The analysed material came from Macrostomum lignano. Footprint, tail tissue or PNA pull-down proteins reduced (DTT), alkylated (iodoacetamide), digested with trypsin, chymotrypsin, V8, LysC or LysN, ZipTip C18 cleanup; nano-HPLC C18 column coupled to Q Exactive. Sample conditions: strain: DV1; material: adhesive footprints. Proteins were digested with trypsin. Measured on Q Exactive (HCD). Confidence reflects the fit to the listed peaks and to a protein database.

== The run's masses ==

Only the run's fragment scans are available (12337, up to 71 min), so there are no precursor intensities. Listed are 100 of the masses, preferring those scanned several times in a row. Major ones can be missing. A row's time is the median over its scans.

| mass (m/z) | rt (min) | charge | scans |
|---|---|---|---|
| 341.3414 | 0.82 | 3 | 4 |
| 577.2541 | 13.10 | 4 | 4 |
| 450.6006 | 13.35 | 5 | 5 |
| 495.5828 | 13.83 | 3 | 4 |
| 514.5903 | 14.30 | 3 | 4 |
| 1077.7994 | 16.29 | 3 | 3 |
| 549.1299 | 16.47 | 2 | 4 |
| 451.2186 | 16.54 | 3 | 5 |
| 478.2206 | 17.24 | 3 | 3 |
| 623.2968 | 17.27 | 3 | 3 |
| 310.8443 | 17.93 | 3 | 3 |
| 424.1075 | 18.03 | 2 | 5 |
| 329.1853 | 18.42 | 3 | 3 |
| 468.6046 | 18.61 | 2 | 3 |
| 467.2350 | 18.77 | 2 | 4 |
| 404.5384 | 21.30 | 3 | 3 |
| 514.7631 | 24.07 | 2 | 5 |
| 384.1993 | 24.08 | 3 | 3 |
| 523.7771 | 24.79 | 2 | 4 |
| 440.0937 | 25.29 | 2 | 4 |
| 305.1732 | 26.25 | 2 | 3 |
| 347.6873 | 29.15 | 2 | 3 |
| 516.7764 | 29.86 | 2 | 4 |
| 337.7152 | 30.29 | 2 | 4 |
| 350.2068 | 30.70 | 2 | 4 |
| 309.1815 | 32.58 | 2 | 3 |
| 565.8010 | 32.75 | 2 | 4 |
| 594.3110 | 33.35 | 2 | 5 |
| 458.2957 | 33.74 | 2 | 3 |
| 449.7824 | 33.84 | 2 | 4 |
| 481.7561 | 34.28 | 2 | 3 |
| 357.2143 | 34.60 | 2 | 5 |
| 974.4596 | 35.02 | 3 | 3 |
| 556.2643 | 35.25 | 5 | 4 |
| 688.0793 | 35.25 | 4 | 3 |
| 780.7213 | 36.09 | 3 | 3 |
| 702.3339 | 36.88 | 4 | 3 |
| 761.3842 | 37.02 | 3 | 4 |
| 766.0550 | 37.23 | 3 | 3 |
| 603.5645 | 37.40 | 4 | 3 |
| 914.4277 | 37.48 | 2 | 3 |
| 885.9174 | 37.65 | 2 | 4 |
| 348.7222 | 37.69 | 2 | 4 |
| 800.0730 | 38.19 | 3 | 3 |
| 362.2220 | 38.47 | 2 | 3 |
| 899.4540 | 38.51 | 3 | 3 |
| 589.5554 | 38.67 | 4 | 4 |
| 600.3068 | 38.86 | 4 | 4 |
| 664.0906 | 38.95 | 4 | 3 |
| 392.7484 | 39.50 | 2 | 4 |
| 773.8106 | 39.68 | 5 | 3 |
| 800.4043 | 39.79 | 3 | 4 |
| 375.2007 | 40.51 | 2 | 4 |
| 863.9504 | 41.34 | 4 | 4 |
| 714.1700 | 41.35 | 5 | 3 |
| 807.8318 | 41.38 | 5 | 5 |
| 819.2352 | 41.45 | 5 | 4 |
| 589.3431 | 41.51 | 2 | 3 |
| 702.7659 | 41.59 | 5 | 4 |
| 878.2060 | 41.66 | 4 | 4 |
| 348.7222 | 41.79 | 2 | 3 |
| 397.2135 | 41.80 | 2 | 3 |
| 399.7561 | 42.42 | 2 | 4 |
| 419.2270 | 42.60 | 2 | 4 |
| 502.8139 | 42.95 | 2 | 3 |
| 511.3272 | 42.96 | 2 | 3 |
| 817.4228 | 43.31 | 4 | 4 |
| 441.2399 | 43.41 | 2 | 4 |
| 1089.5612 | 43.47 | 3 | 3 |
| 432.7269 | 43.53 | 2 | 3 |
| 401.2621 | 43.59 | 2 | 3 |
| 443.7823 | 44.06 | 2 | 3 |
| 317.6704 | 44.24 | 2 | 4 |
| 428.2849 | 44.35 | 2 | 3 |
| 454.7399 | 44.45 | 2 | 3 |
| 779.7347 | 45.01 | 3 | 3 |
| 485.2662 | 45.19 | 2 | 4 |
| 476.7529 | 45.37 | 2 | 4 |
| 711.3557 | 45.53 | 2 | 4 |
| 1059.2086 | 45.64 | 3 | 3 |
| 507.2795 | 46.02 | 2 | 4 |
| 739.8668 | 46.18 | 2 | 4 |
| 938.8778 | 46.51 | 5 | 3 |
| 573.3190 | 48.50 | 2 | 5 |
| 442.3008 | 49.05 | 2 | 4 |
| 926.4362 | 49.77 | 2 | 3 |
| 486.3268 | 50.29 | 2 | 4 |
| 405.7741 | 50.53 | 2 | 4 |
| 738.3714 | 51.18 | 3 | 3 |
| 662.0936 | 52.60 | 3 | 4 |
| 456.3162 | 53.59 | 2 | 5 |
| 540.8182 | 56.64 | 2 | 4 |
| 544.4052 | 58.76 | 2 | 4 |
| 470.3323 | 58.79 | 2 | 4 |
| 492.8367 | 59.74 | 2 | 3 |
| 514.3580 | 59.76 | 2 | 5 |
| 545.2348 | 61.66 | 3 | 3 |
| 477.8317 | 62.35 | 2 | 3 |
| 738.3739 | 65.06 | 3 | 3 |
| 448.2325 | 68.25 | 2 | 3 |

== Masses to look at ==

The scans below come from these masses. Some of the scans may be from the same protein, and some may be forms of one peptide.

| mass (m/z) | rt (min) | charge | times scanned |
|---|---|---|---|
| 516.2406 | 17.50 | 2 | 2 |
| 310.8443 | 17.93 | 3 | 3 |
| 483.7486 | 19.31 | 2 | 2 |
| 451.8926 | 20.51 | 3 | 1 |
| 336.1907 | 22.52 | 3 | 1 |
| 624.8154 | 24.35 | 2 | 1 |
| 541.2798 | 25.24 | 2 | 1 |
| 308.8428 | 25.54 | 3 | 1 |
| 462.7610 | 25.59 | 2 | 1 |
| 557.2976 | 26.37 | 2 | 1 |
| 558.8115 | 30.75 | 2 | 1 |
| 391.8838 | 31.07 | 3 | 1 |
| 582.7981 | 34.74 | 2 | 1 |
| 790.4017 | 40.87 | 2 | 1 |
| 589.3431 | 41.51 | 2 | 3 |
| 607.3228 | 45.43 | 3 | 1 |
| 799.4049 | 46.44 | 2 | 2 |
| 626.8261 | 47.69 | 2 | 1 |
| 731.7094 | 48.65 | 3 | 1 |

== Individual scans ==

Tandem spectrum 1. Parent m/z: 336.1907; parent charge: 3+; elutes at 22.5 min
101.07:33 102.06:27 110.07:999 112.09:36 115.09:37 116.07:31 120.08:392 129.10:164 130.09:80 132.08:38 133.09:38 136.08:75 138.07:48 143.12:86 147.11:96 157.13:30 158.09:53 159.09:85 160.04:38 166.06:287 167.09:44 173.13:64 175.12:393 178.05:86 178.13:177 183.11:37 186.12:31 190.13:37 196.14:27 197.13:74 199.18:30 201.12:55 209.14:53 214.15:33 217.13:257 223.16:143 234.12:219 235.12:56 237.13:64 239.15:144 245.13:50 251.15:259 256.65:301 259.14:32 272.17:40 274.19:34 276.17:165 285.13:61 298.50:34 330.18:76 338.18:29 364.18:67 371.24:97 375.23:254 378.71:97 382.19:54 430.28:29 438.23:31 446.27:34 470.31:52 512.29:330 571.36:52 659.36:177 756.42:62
Leading candidate: LHPFHVTR (0.99)
Assigned peaks: immonium H 110.07, immonium R-NH3 112.09, immonium F 120.08, y1-NH3 158.09, internal VT-CO 173.13, y1 175.12, internal VT-H2O 183.11, internal VT 201.12, internal HV-CO 209.14, internal PF-CO 217.13, a2 223.16, internal HP 235.12, internal HV 237.13, internal PF 245.13, b2 251.15, y4++ 256.65, y2-NH3 259.14, y2 276.17, internal FH 285.13, y7+++ 298.50, y5++ 330.18, internal HVT 338.18, y3 375.23, y6++ 378.71, internal HPF 382.19, y7-H2O++ 438.23, y4 512.29, y5 659.36, y6 756.42

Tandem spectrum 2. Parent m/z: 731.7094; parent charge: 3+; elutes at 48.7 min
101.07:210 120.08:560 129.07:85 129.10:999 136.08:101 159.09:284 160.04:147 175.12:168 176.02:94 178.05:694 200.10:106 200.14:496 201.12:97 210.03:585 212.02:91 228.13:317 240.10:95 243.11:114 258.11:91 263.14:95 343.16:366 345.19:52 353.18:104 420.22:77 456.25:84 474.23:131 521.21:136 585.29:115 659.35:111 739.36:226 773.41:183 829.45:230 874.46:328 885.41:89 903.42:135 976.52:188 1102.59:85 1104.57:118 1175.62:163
Leading candidate: EQLFEANAIAQFVANEQLR at M+2 (0.90)
Assigned peaks: immonium Q 101.07, immonium F 120.08, y1 175.12, b2-H2O 240.10, b2 258.11, b3-H2O 353.18, y5 659.35, y7 829.45, b8-H2O 885.41, b8 903.42, y8 976.52, y9 1104.57, y10 1175.62

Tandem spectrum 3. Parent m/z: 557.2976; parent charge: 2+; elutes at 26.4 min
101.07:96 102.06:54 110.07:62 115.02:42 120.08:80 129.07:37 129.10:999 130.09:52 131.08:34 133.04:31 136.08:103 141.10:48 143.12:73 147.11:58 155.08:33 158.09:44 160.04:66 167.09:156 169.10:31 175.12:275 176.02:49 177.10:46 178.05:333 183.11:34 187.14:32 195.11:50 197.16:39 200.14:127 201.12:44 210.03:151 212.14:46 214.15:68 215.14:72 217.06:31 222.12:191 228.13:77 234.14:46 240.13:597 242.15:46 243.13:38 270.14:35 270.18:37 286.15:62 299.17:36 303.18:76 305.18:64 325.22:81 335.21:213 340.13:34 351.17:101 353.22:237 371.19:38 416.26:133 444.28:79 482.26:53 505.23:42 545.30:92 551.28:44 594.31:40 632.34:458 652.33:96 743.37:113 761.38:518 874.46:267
Leading candidate: [Gln->pyro-Glu]-QKIESELQR (0.99)
Assigned peaks: immonium Q 101.07, immonium E 102.06, y1-NH3 158.09, y1 175.12, a2 212.14, internal LQ-CO 214.15, internal IE-CO 215.14, b2-H2O 222.12, b2 240.13, internal LQ 242.15, internal IE 243.13, y2-NH3 286.15, y2 303.18, a3 325.22, b3-H2O 335.21, b3 353.22, internal ELQ 371.19, y3 416.26, b4 482.26, y4 545.30, b5-H2O 551.28, y5 632.34, y6-H2O 743.37, y6 761.38, y7 874.46

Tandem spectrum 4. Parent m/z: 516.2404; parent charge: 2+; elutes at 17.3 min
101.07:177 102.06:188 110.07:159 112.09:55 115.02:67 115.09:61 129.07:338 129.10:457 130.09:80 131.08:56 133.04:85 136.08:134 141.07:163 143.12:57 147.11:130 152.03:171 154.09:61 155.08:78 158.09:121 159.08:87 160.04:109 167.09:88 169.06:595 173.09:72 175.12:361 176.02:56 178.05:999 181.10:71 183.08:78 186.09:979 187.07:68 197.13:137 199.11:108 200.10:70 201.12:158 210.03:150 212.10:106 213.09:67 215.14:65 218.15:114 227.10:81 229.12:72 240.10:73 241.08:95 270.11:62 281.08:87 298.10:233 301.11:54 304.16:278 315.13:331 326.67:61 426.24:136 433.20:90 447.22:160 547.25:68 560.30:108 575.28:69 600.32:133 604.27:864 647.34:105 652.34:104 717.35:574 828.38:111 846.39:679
Leading candidate: GQELGNEER (0.99)
Assigned peaks: immonium Q 101.07, immonium E 102.06, immonium R-NH3 112.09, a2 158.09, b2-NH3 169.06, y1 175.12, b2 186.09, b3-NH3 298.10, internal GNE 301.11, y2 304.16, b3 315.13, y3 433.20, y4 547.25, y5 604.27, y6 717.35, y7-H2O 828.38, y7 846.39

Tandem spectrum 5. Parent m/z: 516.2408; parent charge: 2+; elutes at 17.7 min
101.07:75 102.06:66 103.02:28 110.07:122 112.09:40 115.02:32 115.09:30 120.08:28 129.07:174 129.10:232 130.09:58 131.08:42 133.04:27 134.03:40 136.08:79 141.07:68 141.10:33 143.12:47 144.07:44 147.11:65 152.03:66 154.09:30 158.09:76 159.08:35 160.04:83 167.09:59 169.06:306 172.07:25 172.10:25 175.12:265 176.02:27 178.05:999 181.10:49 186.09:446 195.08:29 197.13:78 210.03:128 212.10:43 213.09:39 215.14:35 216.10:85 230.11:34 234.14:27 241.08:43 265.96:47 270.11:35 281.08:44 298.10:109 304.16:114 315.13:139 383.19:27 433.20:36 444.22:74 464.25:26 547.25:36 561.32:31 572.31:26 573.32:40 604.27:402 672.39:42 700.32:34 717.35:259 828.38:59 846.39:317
The same precursor as scan 4 and at about the same time. Recurring here: scan 4's b3, y1, y2, y3, y4, y5, y6 and y7.
Leading candidate: GQELGNEER (0.99)
Assigned peaks: immonium Q 101.07, immonium E 102.06, immonium R-NH3 112.09, a2 158.09, b2-NH3 169.06, internal GN 172.07, y1 175.12, b2 186.09, b3-NH3 298.10, y2 304.16, b3 315.13, y3 433.20, y4 547.25, y5 604.27, y6 717.35, y7-H2O 828.38, y7 846.39

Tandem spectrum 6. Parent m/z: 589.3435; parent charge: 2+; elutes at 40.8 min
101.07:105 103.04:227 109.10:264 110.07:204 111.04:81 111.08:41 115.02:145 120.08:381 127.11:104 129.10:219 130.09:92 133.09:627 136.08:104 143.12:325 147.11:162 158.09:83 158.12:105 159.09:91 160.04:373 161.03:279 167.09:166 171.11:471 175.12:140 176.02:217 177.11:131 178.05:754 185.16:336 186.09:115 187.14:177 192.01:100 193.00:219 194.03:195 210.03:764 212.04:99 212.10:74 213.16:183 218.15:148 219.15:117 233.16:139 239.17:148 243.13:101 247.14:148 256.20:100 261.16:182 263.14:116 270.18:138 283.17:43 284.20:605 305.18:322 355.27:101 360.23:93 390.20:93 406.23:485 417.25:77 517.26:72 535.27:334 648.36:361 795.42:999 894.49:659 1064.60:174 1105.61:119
Leading candidate: LGIVFLETSAK (0.99)
Assigned peaks: immonium F 120.08, y1-H2O 129.10, y1-NH3 130.09, a2 143.12, y1 147.11, b2 171.11, internal IV-CO 185.16, internal IV 213.16, y2 218.15, internal VF-CO 219.15, internal FL-CO 233.16, internal LE 243.13, internal VF 247.14, a3 256.20, internal FL 261.16, internal GIV 270.18, b3 284.20, y3 305.18, internal IVF 360.23, internal FLE 390.20, y4 406.23, internal GIVF 417.25, y5-H2O 517.26, y5 535.27, y6 648.36, y7 795.42, y8 894.49, y10 1064.60

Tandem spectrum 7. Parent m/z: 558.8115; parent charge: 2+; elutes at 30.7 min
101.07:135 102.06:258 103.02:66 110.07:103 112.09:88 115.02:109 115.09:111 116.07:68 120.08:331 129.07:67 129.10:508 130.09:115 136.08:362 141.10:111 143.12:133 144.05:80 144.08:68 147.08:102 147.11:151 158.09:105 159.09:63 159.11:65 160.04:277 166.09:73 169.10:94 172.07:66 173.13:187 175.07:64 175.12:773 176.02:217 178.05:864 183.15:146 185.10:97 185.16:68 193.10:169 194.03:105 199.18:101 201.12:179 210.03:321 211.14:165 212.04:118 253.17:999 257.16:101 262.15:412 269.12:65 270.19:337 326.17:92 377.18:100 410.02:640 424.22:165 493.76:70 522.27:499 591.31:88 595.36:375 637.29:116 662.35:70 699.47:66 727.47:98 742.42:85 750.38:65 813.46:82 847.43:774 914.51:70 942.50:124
Leading candidate: LRPIDFAER (0.99)
Assigned peaks: immonium E 102.06, immonium R-NH3 112.09, immonium F 120.08, y1-NH3 158.09, y1 175.12, b2-NH3 253.17, b2 270.19, internal PID 326.17, y7++ 424.22, y8-NH3++ 493.76, y4 522.27, b5 595.36, y5 637.29, b6 742.42, y6 750.38, b7 813.46, y7 847.43, a8 914.51, b8 942.50

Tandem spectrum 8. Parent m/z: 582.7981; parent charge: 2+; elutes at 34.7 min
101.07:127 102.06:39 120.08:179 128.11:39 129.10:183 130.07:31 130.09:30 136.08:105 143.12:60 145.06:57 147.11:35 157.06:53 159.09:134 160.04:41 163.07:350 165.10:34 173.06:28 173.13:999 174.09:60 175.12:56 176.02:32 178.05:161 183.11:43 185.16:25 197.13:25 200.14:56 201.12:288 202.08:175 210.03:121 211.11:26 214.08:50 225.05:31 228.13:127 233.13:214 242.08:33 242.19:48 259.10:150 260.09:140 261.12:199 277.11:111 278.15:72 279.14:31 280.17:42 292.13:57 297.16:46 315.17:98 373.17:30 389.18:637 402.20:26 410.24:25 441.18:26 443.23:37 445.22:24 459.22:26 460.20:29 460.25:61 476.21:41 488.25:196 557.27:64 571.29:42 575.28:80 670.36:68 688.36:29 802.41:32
Leading candidate: unidentified

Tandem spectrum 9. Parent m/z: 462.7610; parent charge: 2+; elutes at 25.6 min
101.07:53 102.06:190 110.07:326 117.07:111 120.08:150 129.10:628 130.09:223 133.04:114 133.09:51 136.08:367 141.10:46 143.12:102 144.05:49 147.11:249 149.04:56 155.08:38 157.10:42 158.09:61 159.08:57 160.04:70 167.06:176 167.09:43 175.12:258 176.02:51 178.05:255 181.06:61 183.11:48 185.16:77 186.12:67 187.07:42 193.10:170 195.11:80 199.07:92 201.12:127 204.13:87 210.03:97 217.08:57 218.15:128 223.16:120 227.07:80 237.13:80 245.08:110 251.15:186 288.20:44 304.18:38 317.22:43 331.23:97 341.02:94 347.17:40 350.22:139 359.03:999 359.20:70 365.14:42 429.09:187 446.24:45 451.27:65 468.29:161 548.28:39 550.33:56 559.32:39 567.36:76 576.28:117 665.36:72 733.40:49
Leading candidate: EDLVHIAK (0.99)
Assigned peaks: a1 102.06, immonium H 110.07, y1-H2O 129.10, y1-NH3 130.09, y1 147.11, y2-NH3 201.12, a2 217.08, y2 218.15, b2-H2O 227.07, b2 245.08, y3 331.23, internal LVH 350.22, y4-NH3 451.27, y4 468.29, y5-NH3 550.33, y5 567.36, b5-H2O 576.28

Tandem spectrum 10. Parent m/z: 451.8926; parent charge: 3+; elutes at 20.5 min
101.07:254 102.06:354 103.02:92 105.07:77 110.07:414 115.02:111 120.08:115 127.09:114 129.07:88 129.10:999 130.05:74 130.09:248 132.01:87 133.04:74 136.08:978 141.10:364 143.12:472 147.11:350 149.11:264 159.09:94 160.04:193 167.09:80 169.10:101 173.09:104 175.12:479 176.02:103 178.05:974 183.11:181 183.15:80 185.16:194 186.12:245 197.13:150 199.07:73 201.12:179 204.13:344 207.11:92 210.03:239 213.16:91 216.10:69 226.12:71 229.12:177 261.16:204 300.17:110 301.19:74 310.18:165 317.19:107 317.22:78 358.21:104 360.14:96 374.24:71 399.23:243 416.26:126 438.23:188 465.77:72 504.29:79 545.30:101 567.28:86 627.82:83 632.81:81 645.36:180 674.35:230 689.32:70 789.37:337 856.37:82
Leading candidate: [Carbamidomethyl]-KNVVDSSEGAYK (0.75); K[Carbamidomethyl]NVVDSSEGAYK (0.15)
Positional isomers that this scan does not fully resolve.
Assigned peaks (best match): immonium E 102.06, y1-H2O 129.10, y1-NH3 130.09, immonium Y 136.08, y1 147.11, b1 186.12, b2 300.17, y2 310.18, b3 399.23, y4 438.23, y5 567.28, y8 856.37

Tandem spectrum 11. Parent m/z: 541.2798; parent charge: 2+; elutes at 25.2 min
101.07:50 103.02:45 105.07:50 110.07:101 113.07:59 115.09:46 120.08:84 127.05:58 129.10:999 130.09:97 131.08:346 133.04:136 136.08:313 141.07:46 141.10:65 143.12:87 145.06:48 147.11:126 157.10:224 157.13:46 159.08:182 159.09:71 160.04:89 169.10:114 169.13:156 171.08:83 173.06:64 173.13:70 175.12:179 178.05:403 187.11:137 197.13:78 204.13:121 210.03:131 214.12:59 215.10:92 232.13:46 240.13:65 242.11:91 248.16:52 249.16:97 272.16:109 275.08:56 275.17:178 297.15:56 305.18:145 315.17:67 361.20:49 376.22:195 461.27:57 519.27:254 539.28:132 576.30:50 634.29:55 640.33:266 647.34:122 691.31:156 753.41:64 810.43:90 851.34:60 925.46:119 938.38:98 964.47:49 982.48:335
Leading candidate: VGN[Deamidated]GLTYAGTK (0.99)
Assigned peaks: a2 129.10, y1-NH3 130.09, immonium Y 136.08, y1 147.11, b2 157.10, y2 248.16, internal GLT 272.16, y3 305.18, y4 376.22, y5 539.28, y6 640.33, y7 753.41, y8 810.43, y9 925.46, y10-H2O 964.47, y10 982.48

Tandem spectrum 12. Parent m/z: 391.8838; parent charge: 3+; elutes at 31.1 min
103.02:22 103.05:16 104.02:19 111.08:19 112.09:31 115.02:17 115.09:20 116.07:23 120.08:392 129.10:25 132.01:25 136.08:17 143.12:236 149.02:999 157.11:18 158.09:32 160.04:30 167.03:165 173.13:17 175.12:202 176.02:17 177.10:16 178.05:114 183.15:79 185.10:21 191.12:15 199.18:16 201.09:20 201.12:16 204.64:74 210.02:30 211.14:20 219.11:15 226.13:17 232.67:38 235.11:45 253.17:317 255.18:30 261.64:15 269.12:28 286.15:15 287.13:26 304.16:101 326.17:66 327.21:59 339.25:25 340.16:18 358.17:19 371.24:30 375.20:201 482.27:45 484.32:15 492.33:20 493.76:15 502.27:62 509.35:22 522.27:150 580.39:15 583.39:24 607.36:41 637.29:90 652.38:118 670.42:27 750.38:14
Against scan 7, the neutral mass is about 57.02 Da heavier. Recurring here: that scan's y1, y4, y5 and y6. Moved by the same mass: scan 7's b2 to 327.21, b5 to 652.38.
Leading candidate: [Carbamidomethyl]-LRPIDFAER (0.85); none of these (0.15)
Assigned peaks: immonium R-NH3 112.09, immonium F 120.08, a1 143.12, y1-H2O 157.11, y1-NH3 158.09, y1 175.12, y4++ 261.64, y2-H2O 286.15, y2-NH3 287.13, y2 304.16, internal PID 326.17, b2 327.21, y3-NH3 358.17, y3 375.20, internal RPID 482.27, y8-NH3++ 493.76, y8++ 502.27, y4 522.27, y5 637.29, b5 652.38, y6 750.38

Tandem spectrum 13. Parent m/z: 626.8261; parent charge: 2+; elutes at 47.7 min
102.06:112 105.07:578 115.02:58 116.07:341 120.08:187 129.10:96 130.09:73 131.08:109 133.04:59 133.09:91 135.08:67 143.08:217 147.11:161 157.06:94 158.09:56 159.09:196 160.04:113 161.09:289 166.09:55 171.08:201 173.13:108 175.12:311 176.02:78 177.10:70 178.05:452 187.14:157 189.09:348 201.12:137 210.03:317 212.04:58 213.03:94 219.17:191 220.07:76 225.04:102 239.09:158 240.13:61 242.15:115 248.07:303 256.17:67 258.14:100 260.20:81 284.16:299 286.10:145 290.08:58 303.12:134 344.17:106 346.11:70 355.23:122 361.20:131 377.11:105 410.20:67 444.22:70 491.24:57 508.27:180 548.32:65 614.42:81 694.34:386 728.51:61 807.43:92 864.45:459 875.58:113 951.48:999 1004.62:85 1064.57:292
Leading candidate: STISGLWFWR (0.99)
Assigned peaks: immonium F 120.08, y1-NH3 158.09, immonium W 159.09, a2 161.09, b2-H2O 171.08, internal IS-CO 173.13, y1 175.12, b2 189.09, internal IS 201.12, internal ISG-H2O 240.13, internal ISG 258.14, b3-H2O 284.16, y2-NH3 344.17, y2 361.20, internal SGLW 444.22, y3-NH3 491.24, y3 508.27, y4 694.34, y5 807.43, y6 864.45, y7 951.48, y8 1064.57

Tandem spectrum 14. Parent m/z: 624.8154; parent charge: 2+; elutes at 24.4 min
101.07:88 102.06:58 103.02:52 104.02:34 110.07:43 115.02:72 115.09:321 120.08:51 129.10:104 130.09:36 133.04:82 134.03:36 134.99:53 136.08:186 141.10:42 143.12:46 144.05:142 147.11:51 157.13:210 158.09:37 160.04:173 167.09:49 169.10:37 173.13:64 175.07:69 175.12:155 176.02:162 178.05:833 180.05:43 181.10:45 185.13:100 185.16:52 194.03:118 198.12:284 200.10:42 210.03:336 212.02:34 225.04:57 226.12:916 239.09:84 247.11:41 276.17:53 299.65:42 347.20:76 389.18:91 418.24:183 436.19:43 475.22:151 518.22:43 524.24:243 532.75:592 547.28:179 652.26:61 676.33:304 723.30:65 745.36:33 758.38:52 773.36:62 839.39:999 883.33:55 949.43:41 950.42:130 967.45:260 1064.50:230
Leading candidate: LAPQYEEAATR (0.99)
Assigned peaks: immonium Q 101.07, immonium E 102.06, immonium Y 136.08, internal AP-CO 141.10, a2 157.13, y1-NH3 158.09, internal AP 169.10, y1 175.12, b2 185.13, internal PQ-CO 198.12, internal PQ 226.12, y2 276.17, y3 347.20, internal PQY 389.18, y4 418.24, y8-H2O++ 475.22, internal PQYE 518.22, y9-NH3++ 524.24, y9++ 532.75, y5 547.28, y6 676.33, y7 839.39, y8-H2O 949.43, y8-NH3 950.42, y8 967.45, y9 1064.50

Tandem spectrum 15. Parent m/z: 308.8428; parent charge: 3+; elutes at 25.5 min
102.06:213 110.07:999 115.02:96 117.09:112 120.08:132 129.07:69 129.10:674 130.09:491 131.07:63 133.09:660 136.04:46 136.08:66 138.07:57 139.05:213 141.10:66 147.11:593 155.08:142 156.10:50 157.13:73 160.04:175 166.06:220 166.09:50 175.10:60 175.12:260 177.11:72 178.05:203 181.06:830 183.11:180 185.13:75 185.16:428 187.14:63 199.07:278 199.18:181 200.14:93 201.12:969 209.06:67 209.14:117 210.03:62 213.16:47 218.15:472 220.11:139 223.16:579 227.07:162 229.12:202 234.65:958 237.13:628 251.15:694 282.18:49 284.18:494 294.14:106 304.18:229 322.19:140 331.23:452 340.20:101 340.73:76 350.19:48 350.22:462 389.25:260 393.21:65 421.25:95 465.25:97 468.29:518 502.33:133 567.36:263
Same neutral mass as scan 9, in a different charge state and at about the same time. The peaks in common include that scan's y1, y2, y3, y4 and y5.
Leading candidate: EDLVHIAK (0.99)
Assigned peaks: a1 102.06, immonium H 110.07, y1-H2O 129.10, y1-NH3 130.09, y1 147.11, y2-H2O 200.14, y2-NH3 201.12, y2 218.15, b2-H2O 227.07, y4++ 234.65, y5++ 284.18, internal HIA 322.19, y3 331.23, y6++ 340.73, internal LVH 350.22, internal VHIA 421.25, internal DLVH 465.25, y4 468.29, y5 567.36

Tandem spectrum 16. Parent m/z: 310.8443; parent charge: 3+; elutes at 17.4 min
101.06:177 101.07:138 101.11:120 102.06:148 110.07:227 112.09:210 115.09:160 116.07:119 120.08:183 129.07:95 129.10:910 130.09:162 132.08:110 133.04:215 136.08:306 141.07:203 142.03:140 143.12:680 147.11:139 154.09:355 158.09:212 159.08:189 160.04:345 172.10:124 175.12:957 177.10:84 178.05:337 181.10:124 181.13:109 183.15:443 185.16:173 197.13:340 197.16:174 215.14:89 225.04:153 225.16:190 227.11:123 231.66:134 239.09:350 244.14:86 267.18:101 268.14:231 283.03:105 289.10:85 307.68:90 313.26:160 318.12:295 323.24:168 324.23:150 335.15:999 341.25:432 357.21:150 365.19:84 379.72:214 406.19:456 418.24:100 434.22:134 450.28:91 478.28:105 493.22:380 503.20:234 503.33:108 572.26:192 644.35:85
Leading candidate: KIVPSAC[Carbamidomethyl]R (0.99)
Assigned peaks: a1 101.11, immonium R-NH3 112.09, immonium C(cam) 133.04, y1-NH3 158.09, y1 175.12, b2-NH3 225.16, a3 313.26, y2-NH3 318.12, b3-H2O 323.24, b3-NH3 324.23, y2 335.15, b3 341.25, y3 406.19, y4 493.22, y5-H2O 572.26

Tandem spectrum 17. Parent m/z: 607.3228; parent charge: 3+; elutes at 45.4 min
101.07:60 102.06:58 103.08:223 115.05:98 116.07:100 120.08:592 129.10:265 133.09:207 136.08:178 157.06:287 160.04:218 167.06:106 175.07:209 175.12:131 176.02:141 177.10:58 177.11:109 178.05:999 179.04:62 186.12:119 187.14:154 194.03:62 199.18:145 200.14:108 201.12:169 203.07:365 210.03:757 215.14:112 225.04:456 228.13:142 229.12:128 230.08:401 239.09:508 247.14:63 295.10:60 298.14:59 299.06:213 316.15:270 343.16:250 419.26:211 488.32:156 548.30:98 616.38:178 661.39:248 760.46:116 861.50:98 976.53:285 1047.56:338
Leading candidate: SDLLDNLADTVIESGKK at M+2 (0.99)
Assigned peaks: immonium E 102.06, y1-H2O 129.10, a2 175.07, b2 203.07, b3-H2O 298.14, b3 316.15, internal LDN 343.16, y4 419.26, y5 548.30, y6 661.39, y7 760.46, y8 861.50, y9 976.53, y10 1047.56

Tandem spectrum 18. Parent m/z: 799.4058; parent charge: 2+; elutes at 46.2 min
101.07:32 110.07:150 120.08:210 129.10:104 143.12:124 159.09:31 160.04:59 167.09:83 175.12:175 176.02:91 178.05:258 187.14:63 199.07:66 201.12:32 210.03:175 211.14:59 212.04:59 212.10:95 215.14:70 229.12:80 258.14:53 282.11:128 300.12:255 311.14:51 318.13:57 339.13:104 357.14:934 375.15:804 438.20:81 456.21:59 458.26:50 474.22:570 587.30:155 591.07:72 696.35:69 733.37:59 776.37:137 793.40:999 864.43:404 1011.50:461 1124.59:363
Leading candidate: [Acetyl]-SSTGVLFAPPNYFR (0.99)
Assigned peaks: immonium F 120.08, y1 175.12, b2-H2O 199.07, internal PN 212.10, internal TGV 258.14, b3-H2O 300.12, internal YF 311.14, b3 318.13, b4-H2O 357.14, b4 375.15, b5-H2O 456.21, b5 474.22, b6 587.30, y5 696.35, y6-NH3 776.37, y6 793.40, y7 864.43, y8 1011.50, y9 1124.59

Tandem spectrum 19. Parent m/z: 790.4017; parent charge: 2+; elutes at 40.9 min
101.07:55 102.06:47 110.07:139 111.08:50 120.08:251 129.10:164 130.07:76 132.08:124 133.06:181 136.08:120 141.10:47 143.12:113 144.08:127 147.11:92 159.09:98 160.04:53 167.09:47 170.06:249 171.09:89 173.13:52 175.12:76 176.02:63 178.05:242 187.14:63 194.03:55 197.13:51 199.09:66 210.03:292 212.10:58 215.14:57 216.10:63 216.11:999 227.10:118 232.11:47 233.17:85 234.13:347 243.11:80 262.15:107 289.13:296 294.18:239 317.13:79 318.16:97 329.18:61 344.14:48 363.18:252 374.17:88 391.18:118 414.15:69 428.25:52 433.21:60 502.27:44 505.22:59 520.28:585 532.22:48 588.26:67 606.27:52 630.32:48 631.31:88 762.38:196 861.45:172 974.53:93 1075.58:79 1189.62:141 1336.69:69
Leading candidate: [Carbamidomethyl]-WFNTLVNQPEFK (0.90)
Assigned peaks: immonium Q 101.07, immonium E 102.06, immonium F 120.08, y1-H2O 129.10, y1 147.11, immonium W 159.09, internal TL-CO 187.14, internal TL-H2O 197.13, internal TL 215.14, internal NT 216.10, a1 216.11, internal PE 227.10, internal NQ 243.11, y2 294.18, internal NTL 329.18, a2 363.18, internal PEF 374.17, b2 391.18, internal NTLV 428.25, y4-H2O 502.27, b3 505.22, y4 520.28, b4-H2O 588.26, b4 606.27, y5-H2O 630.32, y5-NH3 631.31, y6 762.38, y7 861.45, y8 974.53, y9 1075.58, y10 1189.62, y11 1336.69

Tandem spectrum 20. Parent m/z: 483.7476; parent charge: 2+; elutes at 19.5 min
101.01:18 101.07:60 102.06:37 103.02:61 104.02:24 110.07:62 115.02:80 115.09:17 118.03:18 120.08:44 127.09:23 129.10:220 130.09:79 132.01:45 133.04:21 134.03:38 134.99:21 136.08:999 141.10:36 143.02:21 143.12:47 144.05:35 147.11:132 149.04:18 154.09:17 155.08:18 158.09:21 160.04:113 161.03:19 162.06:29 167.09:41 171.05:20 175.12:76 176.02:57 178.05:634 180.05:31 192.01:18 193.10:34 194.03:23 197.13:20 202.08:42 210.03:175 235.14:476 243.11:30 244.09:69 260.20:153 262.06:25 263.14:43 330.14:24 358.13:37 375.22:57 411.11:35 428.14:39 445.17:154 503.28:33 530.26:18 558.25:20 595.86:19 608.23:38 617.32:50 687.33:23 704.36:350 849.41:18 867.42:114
Leading candidate: VYSNQDIK (0.99)
Assigned peaks: immonium Q 101.07, y1-H2O 129.10, y1-NH3 130.09, immonium Y 136.08, y1 147.11, internal SN 202.08, a2 235.14, internal NQ 243.11, internal QD 244.09, y2 260.20, b2 263.14, internal SNQ 330.14, internal NQD 358.13, y3 375.22, internal SNQD 445.17, y4 503.28, y5 617.32, y6-NH3 687.33, y6 704.36, y7-H2O 849.41, y7 867.42

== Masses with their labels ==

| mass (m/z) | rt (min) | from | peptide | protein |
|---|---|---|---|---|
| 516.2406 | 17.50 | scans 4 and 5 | GQELGNEER | 14_3_3 domain-containing protein (A0A1I8IT57) |
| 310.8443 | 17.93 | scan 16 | KIVPSAC[Carbamidomethyl]R | Large ribosomal subunit protein uL2 (A0A1I8GTW6) |
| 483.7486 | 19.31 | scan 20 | VYSNQDIK | Uncharacterized protein (A0A267FZR0) |
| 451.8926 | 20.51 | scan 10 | [Carbamidomethyl]-KNVVDSSEGAYK (site uncertain) | 14_3_3 domain-containing protein (A0A1I8IT57) |
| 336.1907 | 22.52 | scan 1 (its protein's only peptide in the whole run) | LHPFHVTR | P-type phospholipid transporter (A0A1I8JBR7) (rests on one peptide) |
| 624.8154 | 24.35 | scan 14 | LAPQYEEAATR | Uncharacterized protein (A0A267GML3) |
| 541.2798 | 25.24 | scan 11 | VGN[Deamidated]GLTYAGTK | ShKT domain-containing protein (A0A1I8IW12) |
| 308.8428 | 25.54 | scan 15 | EDLVHIAK | 14_3_3 domain-containing protein (A0A1I8IT57) |
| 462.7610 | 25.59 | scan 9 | EDLVHIAK | 14_3_3 domain-containing protein (A0A1I8IT57) |
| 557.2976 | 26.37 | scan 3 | [Gln->pyro-Glu]-QKIESELQR | 14_3_3 domain-containing protein (A0A1I8IT57) |
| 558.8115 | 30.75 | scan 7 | LRPIDFAER | Large ribosomal subunit protein uL2 (A0A1I8GTW6) |
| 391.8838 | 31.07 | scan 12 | [Carbamidomethyl]-LRPIDFAER | Large ribosomal subunit protein uL2 (A0A1I8GTW6) |
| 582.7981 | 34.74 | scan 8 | not assigned | - |
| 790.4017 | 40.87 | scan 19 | [Carbamidomethyl]-WFNTLVNQPEFK | Uncharacterized protein (A0A267FZR0) |
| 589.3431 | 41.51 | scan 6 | LGIVFLETSAK | Ras-related protein Rab-1A (A0A267G7T7) |
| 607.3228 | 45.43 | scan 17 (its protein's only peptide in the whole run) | SDLLDNLADTVIESGKK at M+2 | Fibrinogen C-terminal domain-containing protein (A0A267DP14) (rests on one peptide) |
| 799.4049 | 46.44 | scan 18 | [Acetyl]-SSTGVLFAPPNYFR | Uncharacterized protein (A0A267FZR0) |
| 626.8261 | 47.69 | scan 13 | STISGLWFWR | Uncharacterized protein (A0A267FZR0) |
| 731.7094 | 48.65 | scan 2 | EQLFEANAIAQFVANEQLR at M+2 | Uncharacterized protein (A0A267FZR0) |

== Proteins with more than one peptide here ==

- Scans 2, 13, 18, 19 and 20: 5 peptides of Uncharacterized protein (BOX15_Mlig012955g1, A0A267FZR0). These scans cover residues 2-15, 62-80, 184-195, 287-294 and 360-369 of its 427 residues.
- Scans 3, 4, 5, 9, 10 and 15: 4 peptides of 14_3_3 domain-containing protein (A0A1I8IT57). These scans cover residues 18-25, 47-55, 98-106 and 153-164 of its 367 residues.
- Scans 7, 12 and 16: 2 peptides of Large ribosomal subunit protein uL2 (A0A1I8GTW6). These scans cover residues 29-37 and 156-163 of its 259 residues.